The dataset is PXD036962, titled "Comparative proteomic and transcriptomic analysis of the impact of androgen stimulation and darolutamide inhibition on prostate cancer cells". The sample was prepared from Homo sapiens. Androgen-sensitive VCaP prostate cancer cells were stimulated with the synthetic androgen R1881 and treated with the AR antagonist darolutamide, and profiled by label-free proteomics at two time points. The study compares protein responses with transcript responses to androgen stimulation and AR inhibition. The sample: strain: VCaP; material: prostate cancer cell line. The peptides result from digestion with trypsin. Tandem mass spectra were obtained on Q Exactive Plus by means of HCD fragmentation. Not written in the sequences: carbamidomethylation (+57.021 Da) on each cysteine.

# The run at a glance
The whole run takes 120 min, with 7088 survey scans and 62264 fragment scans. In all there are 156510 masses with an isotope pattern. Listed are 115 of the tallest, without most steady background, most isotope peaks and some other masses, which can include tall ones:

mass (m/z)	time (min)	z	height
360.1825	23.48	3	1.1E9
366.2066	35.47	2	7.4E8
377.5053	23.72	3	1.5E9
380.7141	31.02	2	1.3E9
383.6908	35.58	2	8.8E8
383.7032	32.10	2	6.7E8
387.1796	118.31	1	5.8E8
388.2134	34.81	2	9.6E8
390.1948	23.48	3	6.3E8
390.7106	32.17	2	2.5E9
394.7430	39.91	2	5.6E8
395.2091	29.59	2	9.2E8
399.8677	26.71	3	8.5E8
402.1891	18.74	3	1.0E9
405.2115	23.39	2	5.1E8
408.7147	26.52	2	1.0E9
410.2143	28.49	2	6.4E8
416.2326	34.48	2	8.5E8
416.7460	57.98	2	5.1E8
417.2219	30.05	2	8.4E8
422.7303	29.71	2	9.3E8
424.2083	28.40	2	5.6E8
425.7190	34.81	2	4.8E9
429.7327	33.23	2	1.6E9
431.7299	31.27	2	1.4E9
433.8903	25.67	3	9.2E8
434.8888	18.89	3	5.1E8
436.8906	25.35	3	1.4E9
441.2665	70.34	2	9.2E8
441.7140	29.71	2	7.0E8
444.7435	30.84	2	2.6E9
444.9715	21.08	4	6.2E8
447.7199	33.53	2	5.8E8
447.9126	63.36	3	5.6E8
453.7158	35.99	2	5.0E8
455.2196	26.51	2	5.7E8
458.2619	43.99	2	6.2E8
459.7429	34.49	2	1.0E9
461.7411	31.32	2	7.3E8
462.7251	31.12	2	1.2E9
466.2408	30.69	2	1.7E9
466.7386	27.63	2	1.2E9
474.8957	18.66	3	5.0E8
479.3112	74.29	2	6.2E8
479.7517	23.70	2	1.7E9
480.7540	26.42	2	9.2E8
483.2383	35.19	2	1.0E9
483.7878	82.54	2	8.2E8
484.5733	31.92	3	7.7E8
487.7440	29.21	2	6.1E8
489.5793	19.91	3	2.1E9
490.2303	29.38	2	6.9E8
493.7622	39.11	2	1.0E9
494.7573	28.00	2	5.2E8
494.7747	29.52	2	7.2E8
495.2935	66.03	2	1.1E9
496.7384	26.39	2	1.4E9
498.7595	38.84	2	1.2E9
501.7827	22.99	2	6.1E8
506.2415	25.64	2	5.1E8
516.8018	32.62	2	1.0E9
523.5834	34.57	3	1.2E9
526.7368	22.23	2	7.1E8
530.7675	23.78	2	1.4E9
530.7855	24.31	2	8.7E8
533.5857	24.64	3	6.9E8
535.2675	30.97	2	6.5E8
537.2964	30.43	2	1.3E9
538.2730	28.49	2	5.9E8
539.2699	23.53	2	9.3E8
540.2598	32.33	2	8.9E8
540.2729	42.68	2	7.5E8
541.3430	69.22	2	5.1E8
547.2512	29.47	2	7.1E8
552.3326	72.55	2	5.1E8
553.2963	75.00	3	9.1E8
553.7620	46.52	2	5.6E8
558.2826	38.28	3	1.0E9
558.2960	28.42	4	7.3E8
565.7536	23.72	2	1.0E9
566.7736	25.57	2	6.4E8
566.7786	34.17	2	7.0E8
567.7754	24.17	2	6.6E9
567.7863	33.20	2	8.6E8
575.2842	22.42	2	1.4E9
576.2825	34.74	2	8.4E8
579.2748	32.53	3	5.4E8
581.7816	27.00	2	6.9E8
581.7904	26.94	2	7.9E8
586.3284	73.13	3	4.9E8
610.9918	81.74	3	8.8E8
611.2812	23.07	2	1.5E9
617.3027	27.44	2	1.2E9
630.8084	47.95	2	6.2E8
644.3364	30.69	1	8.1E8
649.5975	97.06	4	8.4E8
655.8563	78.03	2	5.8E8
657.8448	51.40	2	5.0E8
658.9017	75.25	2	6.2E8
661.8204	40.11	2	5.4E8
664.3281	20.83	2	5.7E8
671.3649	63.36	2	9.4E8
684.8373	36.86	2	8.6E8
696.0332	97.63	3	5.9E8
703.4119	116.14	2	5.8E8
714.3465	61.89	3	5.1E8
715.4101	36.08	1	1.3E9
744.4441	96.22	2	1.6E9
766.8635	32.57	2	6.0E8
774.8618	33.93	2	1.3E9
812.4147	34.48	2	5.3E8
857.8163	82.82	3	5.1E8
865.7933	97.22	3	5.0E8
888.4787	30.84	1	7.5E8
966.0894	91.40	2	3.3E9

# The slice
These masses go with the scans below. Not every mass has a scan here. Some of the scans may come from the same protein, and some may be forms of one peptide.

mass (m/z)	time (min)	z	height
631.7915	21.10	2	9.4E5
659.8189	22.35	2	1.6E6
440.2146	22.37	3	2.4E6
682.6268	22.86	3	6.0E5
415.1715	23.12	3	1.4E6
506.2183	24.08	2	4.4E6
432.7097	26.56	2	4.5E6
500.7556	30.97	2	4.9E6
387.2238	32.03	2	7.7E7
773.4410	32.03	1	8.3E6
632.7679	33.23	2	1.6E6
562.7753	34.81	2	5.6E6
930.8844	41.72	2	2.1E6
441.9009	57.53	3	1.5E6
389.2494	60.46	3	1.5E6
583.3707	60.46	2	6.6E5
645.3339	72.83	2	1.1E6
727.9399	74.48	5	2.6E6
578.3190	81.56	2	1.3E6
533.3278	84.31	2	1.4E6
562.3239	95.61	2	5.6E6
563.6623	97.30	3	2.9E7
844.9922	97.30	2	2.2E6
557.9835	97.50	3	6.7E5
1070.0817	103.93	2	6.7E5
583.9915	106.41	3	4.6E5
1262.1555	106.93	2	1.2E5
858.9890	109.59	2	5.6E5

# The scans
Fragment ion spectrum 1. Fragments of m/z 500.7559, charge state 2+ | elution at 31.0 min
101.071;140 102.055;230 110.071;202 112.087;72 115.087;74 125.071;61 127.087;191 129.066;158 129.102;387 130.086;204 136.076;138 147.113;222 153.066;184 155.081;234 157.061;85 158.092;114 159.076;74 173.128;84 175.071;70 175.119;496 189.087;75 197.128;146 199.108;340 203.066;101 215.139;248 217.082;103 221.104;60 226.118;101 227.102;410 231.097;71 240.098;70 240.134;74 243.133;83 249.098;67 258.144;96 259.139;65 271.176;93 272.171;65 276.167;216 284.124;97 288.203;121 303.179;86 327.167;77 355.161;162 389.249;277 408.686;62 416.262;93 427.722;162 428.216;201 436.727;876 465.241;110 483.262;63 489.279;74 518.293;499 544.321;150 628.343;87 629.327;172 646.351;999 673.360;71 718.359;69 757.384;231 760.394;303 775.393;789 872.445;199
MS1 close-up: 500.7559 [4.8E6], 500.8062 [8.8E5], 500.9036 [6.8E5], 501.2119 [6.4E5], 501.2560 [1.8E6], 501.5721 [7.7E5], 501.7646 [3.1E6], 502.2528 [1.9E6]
First choice: AGPEQELTR [very high, 99%]
Protein: Conserved oligomeric Golgi complex subunit 7 (COG7, P83436)
Ion assignments:
y1	175.119
y2	276.167
y3	389.249
y4	518.293
y5	646.351
y6	775.393
y7	872.445
y7^2+	436.727
y8^2+	465.241
b2	129.066
b3	226.118
b4	355.161
y1-NH3	158.092
y2-NH3	259.139
y5-H2O	628.343
y5-NH3	629.327
y6-H2O	757.384
y7-H2O^2+	427.722
y7-NH3^2+	428.216
a2	101.071
a4	327.167
int. GP-CO	127.087
int. GP	155.081
int. LT-H2O	197.128
int. PE-CO	199.108
int. LT	215.139
int. PE	227.102
int. EL	243.133
int. GPE	284.124
imm(E)	102.055
imm(R-NH3)	112.087

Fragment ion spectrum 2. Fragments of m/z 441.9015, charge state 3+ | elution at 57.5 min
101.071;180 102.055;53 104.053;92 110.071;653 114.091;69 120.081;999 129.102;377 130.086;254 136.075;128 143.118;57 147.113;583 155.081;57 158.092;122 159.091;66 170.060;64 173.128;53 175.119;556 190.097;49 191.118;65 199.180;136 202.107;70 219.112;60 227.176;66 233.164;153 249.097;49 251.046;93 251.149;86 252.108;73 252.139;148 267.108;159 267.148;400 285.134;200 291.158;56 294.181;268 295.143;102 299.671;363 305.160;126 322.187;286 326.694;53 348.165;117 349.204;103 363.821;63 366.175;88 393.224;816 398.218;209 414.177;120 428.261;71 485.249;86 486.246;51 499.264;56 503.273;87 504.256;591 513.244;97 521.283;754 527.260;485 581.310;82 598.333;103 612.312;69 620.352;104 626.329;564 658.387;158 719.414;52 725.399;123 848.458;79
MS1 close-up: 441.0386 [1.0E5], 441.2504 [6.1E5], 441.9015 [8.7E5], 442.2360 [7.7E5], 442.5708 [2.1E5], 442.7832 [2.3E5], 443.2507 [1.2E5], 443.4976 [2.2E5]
First choice: unassigned

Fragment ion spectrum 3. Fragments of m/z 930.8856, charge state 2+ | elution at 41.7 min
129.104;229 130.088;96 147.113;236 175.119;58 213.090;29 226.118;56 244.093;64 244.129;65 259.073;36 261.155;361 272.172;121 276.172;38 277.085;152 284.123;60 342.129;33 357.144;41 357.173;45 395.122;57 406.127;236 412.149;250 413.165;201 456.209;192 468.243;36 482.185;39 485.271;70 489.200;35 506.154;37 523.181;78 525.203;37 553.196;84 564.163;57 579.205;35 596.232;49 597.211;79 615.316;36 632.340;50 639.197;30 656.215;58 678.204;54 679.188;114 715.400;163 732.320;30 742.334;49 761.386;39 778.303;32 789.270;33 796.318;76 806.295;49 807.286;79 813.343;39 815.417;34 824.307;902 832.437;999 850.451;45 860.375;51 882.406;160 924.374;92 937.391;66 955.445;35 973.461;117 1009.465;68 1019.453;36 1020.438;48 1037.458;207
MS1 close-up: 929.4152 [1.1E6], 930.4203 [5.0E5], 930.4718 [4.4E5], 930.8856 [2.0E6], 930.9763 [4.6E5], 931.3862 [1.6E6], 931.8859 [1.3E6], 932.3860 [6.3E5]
First choice: unknown

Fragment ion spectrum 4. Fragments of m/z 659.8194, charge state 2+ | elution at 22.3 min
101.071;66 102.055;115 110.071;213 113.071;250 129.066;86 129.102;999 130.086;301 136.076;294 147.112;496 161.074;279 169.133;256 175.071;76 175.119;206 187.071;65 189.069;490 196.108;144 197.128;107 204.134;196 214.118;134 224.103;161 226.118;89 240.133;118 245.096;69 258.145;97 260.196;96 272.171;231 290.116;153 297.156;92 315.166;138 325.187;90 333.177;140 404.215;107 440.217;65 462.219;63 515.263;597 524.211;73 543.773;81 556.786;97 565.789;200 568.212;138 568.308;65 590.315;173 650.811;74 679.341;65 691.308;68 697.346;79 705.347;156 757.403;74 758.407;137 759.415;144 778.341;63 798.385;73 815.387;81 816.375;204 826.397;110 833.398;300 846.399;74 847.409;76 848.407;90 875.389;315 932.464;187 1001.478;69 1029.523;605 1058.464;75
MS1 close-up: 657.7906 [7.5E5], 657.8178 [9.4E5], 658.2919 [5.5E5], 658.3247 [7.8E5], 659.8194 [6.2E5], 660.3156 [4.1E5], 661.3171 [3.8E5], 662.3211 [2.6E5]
First choice: GMTPVQDKEEGK [very high, 99%]
Protein: Copper-transporting ATPase 1 (ATP7A, Q04656)
Ion assignments:
y1	147.112
y2	204.134
y3	333.177
y4	462.219
y5	590.315
y6	705.347
y7	833.398
y8	932.464
y9	1029.523
y9^2+	515.263
y10^2+	565.789
b2	189.069
b3	290.116
y1-H2O	129.102
y1-NH3	130.086
y3-H2O	315.166
y7-H2O	815.387
y7-NH3	816.375
y10-H2O^2+	556.786
a2	161.074
precursor-H2O^2+	650.811
int. PV-CO	169.133
int. EG	187.071
int. PV	197.128
int. KE-H2O	240.133
int. KE	258.145
int. PVQ	325.187
int. PVQD	440.217
int. PVQDK	568.308
int. PVQDKE	697.346
imm(Q)	101.071
imm(E)	102.055

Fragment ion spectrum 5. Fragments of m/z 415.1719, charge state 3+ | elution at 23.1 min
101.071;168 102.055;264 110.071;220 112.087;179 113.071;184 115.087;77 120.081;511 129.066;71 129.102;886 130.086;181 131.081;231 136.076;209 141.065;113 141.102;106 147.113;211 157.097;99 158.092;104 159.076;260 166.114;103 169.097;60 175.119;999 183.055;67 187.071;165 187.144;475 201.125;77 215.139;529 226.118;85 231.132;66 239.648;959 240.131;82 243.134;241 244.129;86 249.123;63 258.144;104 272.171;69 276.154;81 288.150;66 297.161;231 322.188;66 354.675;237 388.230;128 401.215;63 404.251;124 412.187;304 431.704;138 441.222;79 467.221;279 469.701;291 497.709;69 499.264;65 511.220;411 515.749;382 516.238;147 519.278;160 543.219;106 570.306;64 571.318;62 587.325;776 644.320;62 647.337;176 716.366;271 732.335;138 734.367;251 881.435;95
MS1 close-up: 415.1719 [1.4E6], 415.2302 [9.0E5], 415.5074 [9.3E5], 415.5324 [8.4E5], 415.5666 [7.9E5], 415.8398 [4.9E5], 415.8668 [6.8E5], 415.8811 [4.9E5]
First choice: GTM[+15.9949]DDDDFRR [very high, 99%]
Protein: Terminal uridylyltransferase 7 (TUT7, Q5VYS8)
Ion assignments:
y1	175.119
y2^2+	166.114
y3^2+	239.648
y4^2+	297.161
y5^2+	354.675
y6^2+	412.187
y7^2+	469.701
y8^2+	543.219
b2	159.076
y1-NH3	158.092
y3-NH3^2+	231.132
y8-CH4SO^2+	511.220
b2-H2O	141.065
a2	131.081
imm(R-NH3)	112.087
imm(F)	120.081

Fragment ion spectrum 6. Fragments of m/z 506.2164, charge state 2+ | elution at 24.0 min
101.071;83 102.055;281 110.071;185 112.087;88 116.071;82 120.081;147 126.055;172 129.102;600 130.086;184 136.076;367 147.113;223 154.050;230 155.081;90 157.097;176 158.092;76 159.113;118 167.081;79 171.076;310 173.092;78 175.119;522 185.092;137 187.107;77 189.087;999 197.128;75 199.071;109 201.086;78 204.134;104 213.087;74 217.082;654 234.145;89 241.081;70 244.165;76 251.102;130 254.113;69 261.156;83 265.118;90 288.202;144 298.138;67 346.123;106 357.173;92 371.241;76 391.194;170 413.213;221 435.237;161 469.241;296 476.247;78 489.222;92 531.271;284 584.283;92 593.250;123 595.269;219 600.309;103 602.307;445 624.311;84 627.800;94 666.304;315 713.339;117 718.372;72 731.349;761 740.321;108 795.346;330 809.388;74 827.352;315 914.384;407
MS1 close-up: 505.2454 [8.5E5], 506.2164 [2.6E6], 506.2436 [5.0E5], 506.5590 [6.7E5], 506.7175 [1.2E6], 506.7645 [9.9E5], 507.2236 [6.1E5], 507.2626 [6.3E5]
First choice: SEEACM[+15.9949]LR [very high, 99%]
Protein: Kunitz-type protease inhibitor 2 (SPINT2, O43291)
Ion assignments:
y1	175.119
y2	288.202
y3	435.237
y4	595.269
y4^2+	298.138
y5	666.304
y6	795.346
b2	217.082
b3	346.123
y1-NH3	158.092
y3-CH4SO	371.241
y4-CH4SO	531.271
y5-CH4SO	602.307
y6-CH4SO	731.349
b2-H2O	199.071
a2	189.087
imm(E)	102.055
imm(R-NH3)	112.087

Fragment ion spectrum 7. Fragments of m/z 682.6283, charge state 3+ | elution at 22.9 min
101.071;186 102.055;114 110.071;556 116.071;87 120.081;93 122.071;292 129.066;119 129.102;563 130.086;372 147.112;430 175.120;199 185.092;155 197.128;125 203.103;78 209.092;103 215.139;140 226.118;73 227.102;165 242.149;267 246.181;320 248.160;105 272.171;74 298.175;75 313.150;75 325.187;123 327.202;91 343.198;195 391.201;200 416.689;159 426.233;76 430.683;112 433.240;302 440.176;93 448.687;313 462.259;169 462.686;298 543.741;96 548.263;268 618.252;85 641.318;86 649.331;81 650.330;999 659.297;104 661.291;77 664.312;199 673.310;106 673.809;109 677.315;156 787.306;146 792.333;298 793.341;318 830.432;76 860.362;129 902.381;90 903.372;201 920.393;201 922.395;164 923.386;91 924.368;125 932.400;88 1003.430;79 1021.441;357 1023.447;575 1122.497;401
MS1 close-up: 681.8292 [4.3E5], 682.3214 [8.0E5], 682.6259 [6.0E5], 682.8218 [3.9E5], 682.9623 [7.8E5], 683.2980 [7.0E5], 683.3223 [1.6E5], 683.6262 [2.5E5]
First choice: [+42.0106]-TTSHM[+15.9949]NGHVTEESDSEVK [high, 90%]
Protein: Protein PALS1 (PALS1, Q8N3R9)
Ion assignments:
y1	147.112
y2	246.181
y4	462.259
y6	664.312
y8	922.395
y10	1122.497
b7	787.306
b8	924.368
b8^2+	462.686
b9	1023.447
y1-H2O	129.102
y1-NH3	130.086
b2-H2O	227.102
b8-CH4SO	860.362
b11-H2O^2+	618.252
a1	116.071
imm(E)	102.055
imm(H)	110.071

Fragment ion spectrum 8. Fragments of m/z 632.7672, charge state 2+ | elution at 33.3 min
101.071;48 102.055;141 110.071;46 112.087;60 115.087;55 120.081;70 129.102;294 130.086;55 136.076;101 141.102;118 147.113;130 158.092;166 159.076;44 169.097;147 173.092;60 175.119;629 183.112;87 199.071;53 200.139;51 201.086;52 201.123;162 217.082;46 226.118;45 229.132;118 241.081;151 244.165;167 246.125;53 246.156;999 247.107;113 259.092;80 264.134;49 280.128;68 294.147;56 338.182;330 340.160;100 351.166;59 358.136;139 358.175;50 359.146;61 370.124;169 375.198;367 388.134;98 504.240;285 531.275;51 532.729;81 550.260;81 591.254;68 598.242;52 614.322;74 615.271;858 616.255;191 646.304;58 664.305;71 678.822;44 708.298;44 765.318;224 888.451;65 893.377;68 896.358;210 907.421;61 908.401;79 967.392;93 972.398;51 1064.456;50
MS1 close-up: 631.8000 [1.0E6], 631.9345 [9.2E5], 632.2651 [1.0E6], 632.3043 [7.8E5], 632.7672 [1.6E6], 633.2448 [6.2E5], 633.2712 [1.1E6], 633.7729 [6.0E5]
First choice: EAPAMGSEEGMR [very high, 99%]
Protein: Mitotic deacetylase-associated SANT domain protein (MIDEAS, Q6PJG2)
Ion assignments:
y1	175.119
y6	708.298
y7	765.318
y8	896.358
y9	967.392
y10	1064.456
y10^2+	532.729
b2	201.086
y1-NH3	158.092
b3-H2O	280.128
b4-H2O	351.166
a1	102.055
a2	173.092
imm(R-NH3)	112.087

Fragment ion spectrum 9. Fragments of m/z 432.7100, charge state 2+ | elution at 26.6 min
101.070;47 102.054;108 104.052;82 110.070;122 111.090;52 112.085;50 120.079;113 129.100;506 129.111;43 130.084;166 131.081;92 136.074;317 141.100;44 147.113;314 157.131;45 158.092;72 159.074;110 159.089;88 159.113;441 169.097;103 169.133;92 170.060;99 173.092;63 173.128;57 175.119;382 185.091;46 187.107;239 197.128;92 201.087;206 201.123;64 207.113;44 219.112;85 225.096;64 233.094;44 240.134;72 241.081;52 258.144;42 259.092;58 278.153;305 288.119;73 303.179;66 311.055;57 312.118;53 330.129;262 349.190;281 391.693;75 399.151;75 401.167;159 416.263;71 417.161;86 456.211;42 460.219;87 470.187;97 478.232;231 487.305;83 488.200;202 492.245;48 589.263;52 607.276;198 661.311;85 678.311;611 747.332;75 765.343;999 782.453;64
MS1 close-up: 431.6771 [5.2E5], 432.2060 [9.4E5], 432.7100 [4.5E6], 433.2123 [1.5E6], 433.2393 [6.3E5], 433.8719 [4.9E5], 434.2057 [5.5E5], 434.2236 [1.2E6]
First choice: VSAEEAMK [very high, 99%]
Protein: Cyclin-dependent kinase 17 (CDK17, Q00537)
Ion assignments:
y1	147.113
y2	278.153
y3	349.190
y4	478.232
y5	607.276
y6	678.311
y7	765.343
b2	187.107
b3	258.144
y1-H2O	129.100
y1-NH3	130.084
y4-H2O	460.219
y5-H2O	589.263
y7-H2O	747.332
b2-H2O	169.097
b3-H2O	240.134
a2	159.113
int. SA-CO	131.081
int. SA	159.074
int. AE-CO	173.092
int. AE	201.087
int. EE-H2O	241.081
int. EE	259.092
int. SAE	288.119
int. AEE-H2O	312.118
int. AEE	330.129
int. AEEA	401.167
int. SAEE	417.161
imm(E)	102.054
imm(M)	104.052

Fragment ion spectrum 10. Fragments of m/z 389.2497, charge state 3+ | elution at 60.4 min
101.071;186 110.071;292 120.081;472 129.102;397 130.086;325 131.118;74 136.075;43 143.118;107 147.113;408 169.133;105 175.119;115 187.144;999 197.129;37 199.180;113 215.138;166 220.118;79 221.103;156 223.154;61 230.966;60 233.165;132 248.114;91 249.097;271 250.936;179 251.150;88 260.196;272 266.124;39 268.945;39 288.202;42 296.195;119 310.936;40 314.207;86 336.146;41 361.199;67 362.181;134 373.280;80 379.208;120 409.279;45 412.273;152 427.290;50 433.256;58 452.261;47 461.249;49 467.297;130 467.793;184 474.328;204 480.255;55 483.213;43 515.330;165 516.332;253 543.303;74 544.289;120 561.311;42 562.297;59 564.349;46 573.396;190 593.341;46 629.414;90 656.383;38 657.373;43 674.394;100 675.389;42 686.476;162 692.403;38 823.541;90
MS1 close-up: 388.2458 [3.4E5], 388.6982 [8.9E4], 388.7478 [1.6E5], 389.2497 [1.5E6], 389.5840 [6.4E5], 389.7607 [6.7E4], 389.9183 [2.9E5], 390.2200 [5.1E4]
First choice: TLQHIVTLLK [very high, 99%]
Protein: Conserved oligomeric Golgi complex subunit 7 (COG7, P83436)
Ion assignments:
y1	147.113
y2	260.196
y3	373.280
y3^2+	187.144
y4	474.328
y5	573.396
y6	686.476
y7	823.541
y7^2+	412.273
b2	215.138
b4	480.255
b5	593.341
b6	692.403
y1-H2O	129.102
y1-NH3	130.086
y8-H2O^2+	467.297
y8-NH3^2+	467.793
b2-H2O	197.129
b6-H2O	674.394
a4	452.261
int. HI-CO	223.154
int. HI	251.150
int. QH	266.124
int. IVT-H2O	296.195
int. IVT	314.207
int. LQH	379.208
int. IVTL	427.290
imm(Q)	101.071
imm(H)	110.071

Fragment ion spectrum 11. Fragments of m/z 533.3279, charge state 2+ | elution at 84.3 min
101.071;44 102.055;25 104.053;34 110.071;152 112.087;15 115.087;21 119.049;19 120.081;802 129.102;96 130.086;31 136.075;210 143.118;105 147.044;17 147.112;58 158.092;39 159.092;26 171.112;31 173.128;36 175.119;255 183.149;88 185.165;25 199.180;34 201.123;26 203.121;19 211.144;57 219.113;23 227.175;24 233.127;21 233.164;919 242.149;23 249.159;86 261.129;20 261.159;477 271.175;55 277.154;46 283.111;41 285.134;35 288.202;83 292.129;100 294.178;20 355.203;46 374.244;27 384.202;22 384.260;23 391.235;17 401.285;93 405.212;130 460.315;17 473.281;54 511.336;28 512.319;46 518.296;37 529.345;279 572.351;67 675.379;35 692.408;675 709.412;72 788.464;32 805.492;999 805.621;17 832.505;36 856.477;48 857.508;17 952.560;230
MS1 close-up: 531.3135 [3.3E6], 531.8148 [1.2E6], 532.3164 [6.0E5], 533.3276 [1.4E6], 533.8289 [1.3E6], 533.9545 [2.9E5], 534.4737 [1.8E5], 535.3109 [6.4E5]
First choice: LFLYQILR [very high, 99%]
Protein: Cyclin-dependent kinase 17 (CDK17, Q00537)
Ion assignments:
y1	175.119
y2	288.202
y3	401.285
y4	529.345
y5	692.408
y6	805.492
y7	952.560
b2	261.159
b3	374.244
y1-NH3	158.092
y2-NH3	271.175
y3-NH3	384.260
y4-H2O	511.336
y4-NH3	512.319
y5-NH3	675.379
y6-NH3	788.464
a2	233.164
int. IL-CO	199.180
int. IL	227.175
int. QI	242.149
int. LY-CO	249.159
int. LY	277.154
int. YQ	292.129
int. LYQ	405.212
int. LYQI	518.296
imm(Q)	101.071
imm(R-NH3)	112.087
imm(F)	120.081
imm(Y)	136.075

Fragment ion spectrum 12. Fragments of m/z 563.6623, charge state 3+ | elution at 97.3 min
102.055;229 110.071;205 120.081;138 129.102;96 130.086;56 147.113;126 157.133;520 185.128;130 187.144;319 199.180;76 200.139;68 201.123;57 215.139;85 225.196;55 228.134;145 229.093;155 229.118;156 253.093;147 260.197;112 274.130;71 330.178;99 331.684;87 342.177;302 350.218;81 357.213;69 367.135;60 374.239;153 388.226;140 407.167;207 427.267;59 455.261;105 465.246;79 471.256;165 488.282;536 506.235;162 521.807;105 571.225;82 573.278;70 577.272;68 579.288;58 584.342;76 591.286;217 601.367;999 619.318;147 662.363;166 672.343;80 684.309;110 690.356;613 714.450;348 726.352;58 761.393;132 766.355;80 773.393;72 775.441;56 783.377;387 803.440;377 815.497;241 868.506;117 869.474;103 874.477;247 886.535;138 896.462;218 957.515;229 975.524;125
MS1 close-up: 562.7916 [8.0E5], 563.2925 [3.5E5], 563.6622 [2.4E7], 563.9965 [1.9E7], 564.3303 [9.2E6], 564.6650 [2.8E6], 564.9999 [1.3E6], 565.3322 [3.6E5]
First choice: AIGPHDVLATLLNNLK [very high, 99%]
Protein: Splicing factor 3B subunit 1 (SF3B1, O75533)
Ion assignments:
y1	147.113
y2	260.197
y3	374.239
y4	488.282
y5	601.367
y6	714.450
y7	815.497
y8	886.535
b2	185.128
b6	591.286
b7	690.356
b8	803.440
b9	874.477
b10	975.524
y1-H2O	129.102
y1-NH3	130.086
y3-NH3	357.213
y4-NH3	471.256
y5-NH3	584.342
b6-H2O	573.278
b7-H2O	672.343
b10-H2O	957.515
a2	157.133
a7	662.363
a8	775.441
int. TL-CO	187.144
int. LN-CO	200.139
int. TL	215.139
int. LN	228.134
int. NN	229.093
int. HD	253.093
int. LNN	342.177
int. GPHD	407.167
int. LLNN	455.261
int. HDVL	465.246
imm(H)	110.071

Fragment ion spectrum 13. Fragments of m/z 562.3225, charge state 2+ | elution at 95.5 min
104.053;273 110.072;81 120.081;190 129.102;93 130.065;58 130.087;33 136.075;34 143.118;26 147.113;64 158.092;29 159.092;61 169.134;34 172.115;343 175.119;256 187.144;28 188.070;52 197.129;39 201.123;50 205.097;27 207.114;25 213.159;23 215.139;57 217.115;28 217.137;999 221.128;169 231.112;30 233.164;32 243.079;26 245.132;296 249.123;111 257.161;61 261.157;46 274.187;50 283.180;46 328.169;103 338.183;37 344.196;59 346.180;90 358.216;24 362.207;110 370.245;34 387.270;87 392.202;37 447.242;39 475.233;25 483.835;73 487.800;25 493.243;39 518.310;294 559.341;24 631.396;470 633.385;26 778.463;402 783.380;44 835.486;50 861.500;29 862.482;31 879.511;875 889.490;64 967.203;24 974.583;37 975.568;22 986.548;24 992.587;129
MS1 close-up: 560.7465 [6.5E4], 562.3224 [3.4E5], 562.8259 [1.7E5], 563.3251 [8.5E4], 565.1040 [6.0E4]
First choice: MLTFLMLVR [very high, 99%]
Protein: Cullin-associated NEDD8-dissociated protein 1 (CAND1, Q86VP6)
Ion assignments:
y1	175.119
y2	274.187
y3	387.270
y4	518.310
y5	631.396
y6	778.463
y7	879.511
y8	992.587
b2	245.132
b3	346.180
b4	493.243
y1-NH3	158.092
y2-NH3	257.161
y3-NH3	370.245
y7-H2O	861.500
y7-NH3	862.482
y8-H2O	974.583
y8-NH3	975.568
y8-H2O^2+	487.800
b3-H2O	328.169
b4-H2O	475.233
a2	217.137
int. LT-CO	187.144
int. LT-H2O	197.129
int. LV	213.159
int. LT	215.139
int. TF-CO	221.128
int. TF-H2O	231.112
int. FL-CO	233.164
int. TF	249.123
int. FL	261.157
int. LTF-H2O	344.196
int. LML	358.216
int. LTF	362.207
int. FLM	392.202
imm(M)	104.053
imm(F)	120.081

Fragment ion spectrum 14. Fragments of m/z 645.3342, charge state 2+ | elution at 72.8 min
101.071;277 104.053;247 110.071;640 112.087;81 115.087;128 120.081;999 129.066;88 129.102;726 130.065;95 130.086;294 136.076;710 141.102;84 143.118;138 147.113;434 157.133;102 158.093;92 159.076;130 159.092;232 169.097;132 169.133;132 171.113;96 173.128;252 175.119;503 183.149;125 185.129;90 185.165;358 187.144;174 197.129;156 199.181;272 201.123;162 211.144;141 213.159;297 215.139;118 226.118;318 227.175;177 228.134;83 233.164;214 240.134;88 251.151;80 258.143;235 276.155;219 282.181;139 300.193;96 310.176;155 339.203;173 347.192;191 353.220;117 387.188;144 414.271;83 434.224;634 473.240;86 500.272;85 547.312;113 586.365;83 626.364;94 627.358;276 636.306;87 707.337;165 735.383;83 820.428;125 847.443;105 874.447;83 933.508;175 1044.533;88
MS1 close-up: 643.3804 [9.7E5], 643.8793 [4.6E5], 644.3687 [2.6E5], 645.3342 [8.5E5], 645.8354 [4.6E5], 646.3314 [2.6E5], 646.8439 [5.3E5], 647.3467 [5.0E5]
First choice: MPQLLAYYYK [very high, 99%]
Protein: Conserved oligomeric Golgi complex subunit 7 (COG7, P83436)
Ion assignments:
y1	147.113
y2	310.176
y3	473.240
y4	636.306
y5	707.337
y6	820.428
y7	933.508
y1-H2O	129.102
y1-NH3	130.086
y8-NH3	1044.533
imm(Q)	101.071
imm(M)	104.053
imm(Y)	136.076

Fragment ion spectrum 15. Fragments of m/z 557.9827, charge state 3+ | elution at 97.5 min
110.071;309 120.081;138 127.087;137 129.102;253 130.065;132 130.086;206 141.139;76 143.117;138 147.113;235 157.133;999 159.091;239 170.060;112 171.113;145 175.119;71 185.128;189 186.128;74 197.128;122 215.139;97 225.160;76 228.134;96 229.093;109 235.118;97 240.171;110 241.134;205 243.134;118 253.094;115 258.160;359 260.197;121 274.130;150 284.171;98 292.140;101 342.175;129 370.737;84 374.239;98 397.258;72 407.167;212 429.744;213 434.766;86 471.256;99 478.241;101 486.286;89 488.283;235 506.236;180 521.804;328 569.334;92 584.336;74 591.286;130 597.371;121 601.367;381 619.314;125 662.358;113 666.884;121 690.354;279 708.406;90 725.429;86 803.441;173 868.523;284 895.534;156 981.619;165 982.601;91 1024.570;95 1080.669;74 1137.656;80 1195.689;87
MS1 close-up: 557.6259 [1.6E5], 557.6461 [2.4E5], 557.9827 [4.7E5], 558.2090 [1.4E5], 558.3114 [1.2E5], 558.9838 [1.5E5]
First choice: unassigned

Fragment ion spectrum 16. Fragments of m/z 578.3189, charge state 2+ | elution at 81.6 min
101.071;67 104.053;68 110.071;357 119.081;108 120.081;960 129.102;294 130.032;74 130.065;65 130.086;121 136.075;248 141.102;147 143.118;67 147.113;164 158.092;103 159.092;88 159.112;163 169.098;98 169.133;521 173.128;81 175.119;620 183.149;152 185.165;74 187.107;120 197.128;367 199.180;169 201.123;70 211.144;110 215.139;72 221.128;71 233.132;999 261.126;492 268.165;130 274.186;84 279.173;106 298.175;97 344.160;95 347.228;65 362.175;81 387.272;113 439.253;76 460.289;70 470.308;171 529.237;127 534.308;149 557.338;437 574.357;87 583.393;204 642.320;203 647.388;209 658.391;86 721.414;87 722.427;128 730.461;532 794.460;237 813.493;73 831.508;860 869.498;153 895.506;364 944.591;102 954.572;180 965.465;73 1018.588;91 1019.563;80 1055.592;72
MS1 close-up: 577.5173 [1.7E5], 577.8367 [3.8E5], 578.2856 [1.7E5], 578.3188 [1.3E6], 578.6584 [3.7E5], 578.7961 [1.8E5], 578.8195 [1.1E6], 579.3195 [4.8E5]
Against scan 13, the neutral mass is about 31.99 Da heavier. Shared peaks include scan 13's y1, y2 and y3.
First choice: M[+15.9949]LTFLM[+15.9949]LVR [very high, 99%]
Protein: Cullin-associated NEDD8-dissociated protein 1 (CAND1, Q86VP6)
Ion assignments:
y1	175.119
y2	274.186
y3	387.272
y4	534.308
y5	647.388
y6	794.460
y7	895.506
b2	261.126
b3	362.175
y1-NH3	158.092
y4-CH4SO	470.308
y5-CH4SO	583.393
y6-CH4SO	730.461
y7-CH4SO	831.508
y7-H2O^2+	439.253
y8-CH4SO	944.591
b2-CH4SO	197.128
b3-CH4SO	298.175
b3-H2O	344.160
a2	233.132
imm(M)	104.053
imm(F)	120.081

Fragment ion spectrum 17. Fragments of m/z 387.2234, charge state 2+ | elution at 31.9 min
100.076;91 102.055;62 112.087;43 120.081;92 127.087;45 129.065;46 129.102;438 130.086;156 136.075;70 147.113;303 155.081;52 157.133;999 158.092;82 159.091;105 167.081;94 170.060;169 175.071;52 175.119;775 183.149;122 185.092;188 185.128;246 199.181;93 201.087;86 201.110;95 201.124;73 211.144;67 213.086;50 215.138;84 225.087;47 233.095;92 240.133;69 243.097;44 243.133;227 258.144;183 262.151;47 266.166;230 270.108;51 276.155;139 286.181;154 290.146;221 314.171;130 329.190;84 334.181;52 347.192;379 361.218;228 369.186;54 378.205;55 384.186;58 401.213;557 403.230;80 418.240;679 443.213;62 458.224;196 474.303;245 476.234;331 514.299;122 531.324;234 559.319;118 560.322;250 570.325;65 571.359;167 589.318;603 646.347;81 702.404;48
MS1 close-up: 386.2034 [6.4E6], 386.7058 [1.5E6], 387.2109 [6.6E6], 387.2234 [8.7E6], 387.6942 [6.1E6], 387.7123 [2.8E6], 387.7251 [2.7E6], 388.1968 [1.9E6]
First choice: ALIEAEK [high, 85%]; alternatively ALLEAEK [very low, 10%]
I/L variants: identical fragment masses.
Protein: Erlin-2 (ERLIN2, O94905) (or a close relative)
Ion assignments under the best match:
y1	147.113
y2	276.155
y3	347.192
y4	476.234
y5	589.318
y6	702.404
b2	185.128
y1-H2O	129.102
y1-NH3	130.086
y2-H2O	258.144
y4-H2O	458.224
a2	157.133
int. IEA	314.171
int. IEAE	443.213
imm(E)	102.055

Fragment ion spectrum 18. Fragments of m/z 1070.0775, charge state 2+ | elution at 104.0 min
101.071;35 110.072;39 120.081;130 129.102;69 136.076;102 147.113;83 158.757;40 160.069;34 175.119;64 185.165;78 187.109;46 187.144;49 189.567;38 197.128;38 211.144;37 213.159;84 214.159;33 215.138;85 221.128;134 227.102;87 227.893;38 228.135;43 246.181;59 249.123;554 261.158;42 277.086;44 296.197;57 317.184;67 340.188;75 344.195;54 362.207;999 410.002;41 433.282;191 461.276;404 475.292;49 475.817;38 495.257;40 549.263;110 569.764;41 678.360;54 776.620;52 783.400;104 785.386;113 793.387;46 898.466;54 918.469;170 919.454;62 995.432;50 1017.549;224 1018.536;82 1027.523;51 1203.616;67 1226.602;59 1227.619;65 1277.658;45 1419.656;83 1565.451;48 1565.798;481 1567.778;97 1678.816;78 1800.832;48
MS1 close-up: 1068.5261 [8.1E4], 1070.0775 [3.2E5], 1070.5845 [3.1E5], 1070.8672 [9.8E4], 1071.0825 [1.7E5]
First choice: TFLVIPELAQELHVWTDK [very high, 99%]
Protein: Cytosolic purine 5'-nucleotidase (NT5C2, P49902)
Ion assignments:
y1	147.113
y4	549.263
y6	785.386
y7	898.466
y8	1027.523
y10	1226.602
y13	1565.798
y13^2+	783.400
b2	249.123
b3	362.207
b4	461.276
y1-H2O	129.102
b3-H2O	344.195
a2	221.128
a4	433.282
int. LV-CO	185.165
int. IP	211.144
int. LV	213.159
int. PE	227.102
int. FL	261.158
int. IPE	340.188
imm(Q)	101.071
imm(H)	110.072
imm(F)	120.081

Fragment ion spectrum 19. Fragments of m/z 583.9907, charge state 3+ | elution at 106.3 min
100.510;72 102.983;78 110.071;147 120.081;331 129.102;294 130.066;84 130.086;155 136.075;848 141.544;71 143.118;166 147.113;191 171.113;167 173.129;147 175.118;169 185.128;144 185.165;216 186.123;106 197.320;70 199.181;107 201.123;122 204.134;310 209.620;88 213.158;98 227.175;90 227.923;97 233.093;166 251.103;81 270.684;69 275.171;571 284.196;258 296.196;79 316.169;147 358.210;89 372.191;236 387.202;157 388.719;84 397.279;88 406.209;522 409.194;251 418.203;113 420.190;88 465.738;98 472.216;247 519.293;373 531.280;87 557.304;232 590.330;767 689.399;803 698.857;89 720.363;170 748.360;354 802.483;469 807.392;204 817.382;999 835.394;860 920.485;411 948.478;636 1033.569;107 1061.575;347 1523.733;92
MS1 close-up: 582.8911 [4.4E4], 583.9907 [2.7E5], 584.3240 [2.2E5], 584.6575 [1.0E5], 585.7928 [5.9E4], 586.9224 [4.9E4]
First choice: REEGIYSILVALMAGK [very high, 99%]
Protein: Copper-transporting ATPase 1 (ATP7A, Q04656)
Ion assignments:
y1	147.113
y2	204.134
y3	275.171
y4	406.209
y5	519.293
y6	590.330
y7	689.399
y8	802.483
b4	472.216
b6	748.360
b7	835.394
b7^2+	418.203
b8	948.478
b9^2+	531.280
y1-H2O	129.102
y1-NH3	130.086
y2-H2O	186.123
b7-H2O	817.382
b7-H2O^2+	409.194
b8-H2O^2+	465.738
a3	387.202
a6	720.363
a8	920.485
int. GI-CO	143.118
int. GI	171.113
int. SI-CO	173.129
int. AL	185.128
int. LV-CO	185.165
int. IL-CO	199.181
int. SI	201.123
int. LV	213.158
int. IL	227.175
int. YS-H2O	233.093
int. YS	251.103
int. LVA	284.196
int. ALM	316.169
int. ILVA	397.279
imm(Y)	136.075

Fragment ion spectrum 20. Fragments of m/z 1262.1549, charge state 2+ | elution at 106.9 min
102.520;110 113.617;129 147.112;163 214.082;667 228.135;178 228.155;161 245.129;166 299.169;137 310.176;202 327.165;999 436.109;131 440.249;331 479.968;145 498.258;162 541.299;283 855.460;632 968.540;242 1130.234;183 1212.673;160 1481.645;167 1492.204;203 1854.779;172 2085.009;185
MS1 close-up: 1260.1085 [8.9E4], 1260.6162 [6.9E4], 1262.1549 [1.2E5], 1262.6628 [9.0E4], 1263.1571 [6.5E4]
First choice: [+27.9949]-GGALLTSTSGPGFHLMLPFITSYK [low, 40%]
Protein: Erlin-2 (ERLIN2, O94905), if the peptide is right
Ion assignments:
y1	147.112
y2	310.176
y4	498.258
y7	855.460
y8	968.540
y10	1212.673
b3	214.082
b4	327.165
b5	440.249
b6	541.299
a4	299.169
int. PF	245.129

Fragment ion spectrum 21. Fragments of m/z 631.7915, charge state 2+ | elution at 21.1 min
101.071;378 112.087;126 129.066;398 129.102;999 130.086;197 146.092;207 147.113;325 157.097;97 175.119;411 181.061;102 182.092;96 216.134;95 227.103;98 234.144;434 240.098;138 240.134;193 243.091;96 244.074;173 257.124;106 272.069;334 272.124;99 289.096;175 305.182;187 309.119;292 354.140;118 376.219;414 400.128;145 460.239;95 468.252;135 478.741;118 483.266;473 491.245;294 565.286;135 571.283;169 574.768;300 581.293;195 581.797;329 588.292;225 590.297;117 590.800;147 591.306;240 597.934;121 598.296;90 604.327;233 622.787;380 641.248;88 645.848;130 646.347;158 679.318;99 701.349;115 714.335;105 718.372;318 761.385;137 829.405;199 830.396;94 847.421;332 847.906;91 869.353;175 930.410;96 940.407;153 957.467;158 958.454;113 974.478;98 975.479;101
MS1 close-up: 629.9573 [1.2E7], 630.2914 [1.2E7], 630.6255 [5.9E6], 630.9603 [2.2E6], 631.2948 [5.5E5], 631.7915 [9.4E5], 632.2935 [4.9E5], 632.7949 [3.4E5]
First choice: QCQQNLDAASK [very high, 99%]
Protein: Mitotic spindle assembly checkpoint protein MAD1 (MAD1L1, Q9Y6D9)
Ion assignments:
y1	147.113
y2	234.144
y3	305.182
y4	376.219
y5	491.245
y6	604.327
y7	718.372
b2	289.096
y1-H2O	129.102
y1-NH3	130.086
y2-H2O	216.134
y7-NH3	701.349
y8-NH3	829.405
y9-NH3	957.467
y9-H2O^2+	478.741
b2-NH3	272.069
b3-NH3	400.128
b5-H2O	641.248
b7-H2O	869.353
a1	101.071
precursor-H2O^2+	622.787

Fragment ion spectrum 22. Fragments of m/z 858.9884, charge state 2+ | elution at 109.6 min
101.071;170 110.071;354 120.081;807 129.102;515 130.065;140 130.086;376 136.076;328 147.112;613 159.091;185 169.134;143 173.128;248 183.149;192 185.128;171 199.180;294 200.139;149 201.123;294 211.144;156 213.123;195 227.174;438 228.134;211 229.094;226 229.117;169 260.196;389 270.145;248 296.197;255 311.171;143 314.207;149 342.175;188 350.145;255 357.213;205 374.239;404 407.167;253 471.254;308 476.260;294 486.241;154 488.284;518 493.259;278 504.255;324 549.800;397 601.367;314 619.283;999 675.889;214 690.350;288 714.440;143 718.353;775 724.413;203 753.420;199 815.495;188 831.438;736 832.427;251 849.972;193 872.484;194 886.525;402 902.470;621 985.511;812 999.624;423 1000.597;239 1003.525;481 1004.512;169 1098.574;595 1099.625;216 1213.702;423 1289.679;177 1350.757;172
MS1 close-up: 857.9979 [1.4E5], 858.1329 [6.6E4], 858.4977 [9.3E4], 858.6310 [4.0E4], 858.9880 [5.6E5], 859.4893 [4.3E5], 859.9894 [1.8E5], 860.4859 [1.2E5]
Relative to scan 12, this peptide measures about 28.00 Da heavier. Recurring here: that scan's y1, y2, y3, y4, y5, y6, y7 and y8. Moved by the same mass: that scan's b2 to 213.123, b6 to 619.283, b7 to 718.353, b8 to 831.438, b9 to 902.470.
First choice: [+27.9949]-AIGPHDVLATLLNNLK [high, 85%]
Protein: Splicing factor 3B subunit 1 (SF3B1, O75533)
Ion assignments:
y1	147.112
y2	260.196
y3	374.239
y4	488.284
y5	601.367
y6	714.440
y7	815.495
y8	886.525
y9	999.624
y11	1213.702
y12	1350.757
y12^2+	675.889
y13^2+	724.413
b2	213.123
b3	270.145
b5	504.255
b6	619.283
b7	718.353
b8	831.438
b9	902.470
b10	1003.525
y1-H2O	129.102
y1-NH3	130.086
y3-NH3	357.213
y4-NH3	471.254
b5-H2O	486.241
b10-H2O	985.511
b10-H2O^2+	493.259
b11-H2O	1098.574
b11-H2O^2+	549.800
a2	185.128
a5	476.260
precursor-H2O^2+	849.972
int. LL-CO	199.180
int. LN-CO	200.139
int. LL	227.174
int. LN	228.134
int. NN	229.094
int. LNN	342.175
int. PHD	350.145
int. GPHD	407.167
imm(H)	110.071

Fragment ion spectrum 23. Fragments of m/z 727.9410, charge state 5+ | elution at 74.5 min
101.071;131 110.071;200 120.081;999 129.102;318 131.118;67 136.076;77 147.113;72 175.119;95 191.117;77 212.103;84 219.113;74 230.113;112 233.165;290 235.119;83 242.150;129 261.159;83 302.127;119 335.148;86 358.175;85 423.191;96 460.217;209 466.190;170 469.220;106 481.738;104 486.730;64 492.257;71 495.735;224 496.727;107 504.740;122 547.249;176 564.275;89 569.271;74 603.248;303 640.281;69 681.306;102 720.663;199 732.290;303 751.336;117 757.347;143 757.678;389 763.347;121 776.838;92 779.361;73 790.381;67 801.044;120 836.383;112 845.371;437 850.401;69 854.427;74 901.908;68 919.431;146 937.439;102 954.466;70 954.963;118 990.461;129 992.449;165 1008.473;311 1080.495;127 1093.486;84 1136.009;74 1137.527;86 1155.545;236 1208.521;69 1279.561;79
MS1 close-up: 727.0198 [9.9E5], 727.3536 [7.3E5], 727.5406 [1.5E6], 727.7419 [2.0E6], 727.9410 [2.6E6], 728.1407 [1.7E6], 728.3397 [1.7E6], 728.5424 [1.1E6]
First choice: no confident match

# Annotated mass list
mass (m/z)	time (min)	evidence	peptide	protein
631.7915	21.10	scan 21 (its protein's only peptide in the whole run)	QCQQNLDAASK	MAD1L1 (rests on one peptide)
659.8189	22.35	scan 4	GMTPVQDKEEGK	ATP7A
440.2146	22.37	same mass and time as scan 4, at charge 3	GMTPVQDKEEGK	ATP7A
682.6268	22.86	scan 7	[+42.0106]-TTSHM[+15.9949]NGHVTEESDSEVK	PALS1
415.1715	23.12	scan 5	GTM[+15.9949]DDDDFRR	TUT7
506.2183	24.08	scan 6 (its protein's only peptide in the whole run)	SEEACM[+15.9949]LR	SPINT2 (rests on one peptide)
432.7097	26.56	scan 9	VSAEEAMK	CDK17
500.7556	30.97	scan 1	AGPEQELTR	COG7
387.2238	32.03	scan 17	ALIEAEK	ERLIN2 (or a close relative)
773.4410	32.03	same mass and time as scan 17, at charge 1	ALIEAEK	ERLIN2 (or a close relative)
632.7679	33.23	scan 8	EAPAMGSEEGMR	MIDEAS
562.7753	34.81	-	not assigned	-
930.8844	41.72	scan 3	not assigned	-
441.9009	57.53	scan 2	not assigned	-
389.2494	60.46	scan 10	TLQHIVTLLK	COG7
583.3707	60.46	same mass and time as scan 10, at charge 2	TLQHIVTLLK	COG7
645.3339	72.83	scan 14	MPQLLAYYYK	COG7
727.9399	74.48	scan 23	not assigned	-
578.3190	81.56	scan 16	M[+15.9949]LTFLM[+15.9949]LVR	CAND1
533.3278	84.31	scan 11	LFLYQILR	CDK17
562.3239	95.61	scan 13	MLTFLMLVR	CAND1
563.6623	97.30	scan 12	AIGPHDVLATLLNNLK	SF3B1
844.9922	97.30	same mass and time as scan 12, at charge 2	AIGPHDVLATLLNNLK	SF3B1
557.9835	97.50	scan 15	not assigned	-
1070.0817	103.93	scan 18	TFLVIPELAQELHVWTDK	NT5C2
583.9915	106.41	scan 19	REEGIYSILVALMAGK	ATP7A
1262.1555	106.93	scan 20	[+27.9949]-GGALLTSTSGPGFHLMLPFITSYK (only a guess)	ERLIN2, if the peptide is right
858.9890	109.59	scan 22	[+27.9949]-AIGPHDVLATLLNNLK	SF3B1

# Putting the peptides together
- Scans 1, 10 and 14: 3 peptides of Conserved oligomeric Golgi complex subunit 7 (COG7, P83436). These scans cover residues 217-226, 305-313 and 732-741 of its 770 residues.
- Scans 4 and 19: 2 peptides of Copper-transporting ATPase 1 (ATP7A, Q04656). These scans cover residues 474-485 and 512-527 of its 1500 residues.
- Scans 9 and 11: 2 peptides of Cyclin-dependent kinase 17 (CDK17, Q00537). These scans cover residues 292-299 and 462-469 of its 523 residues.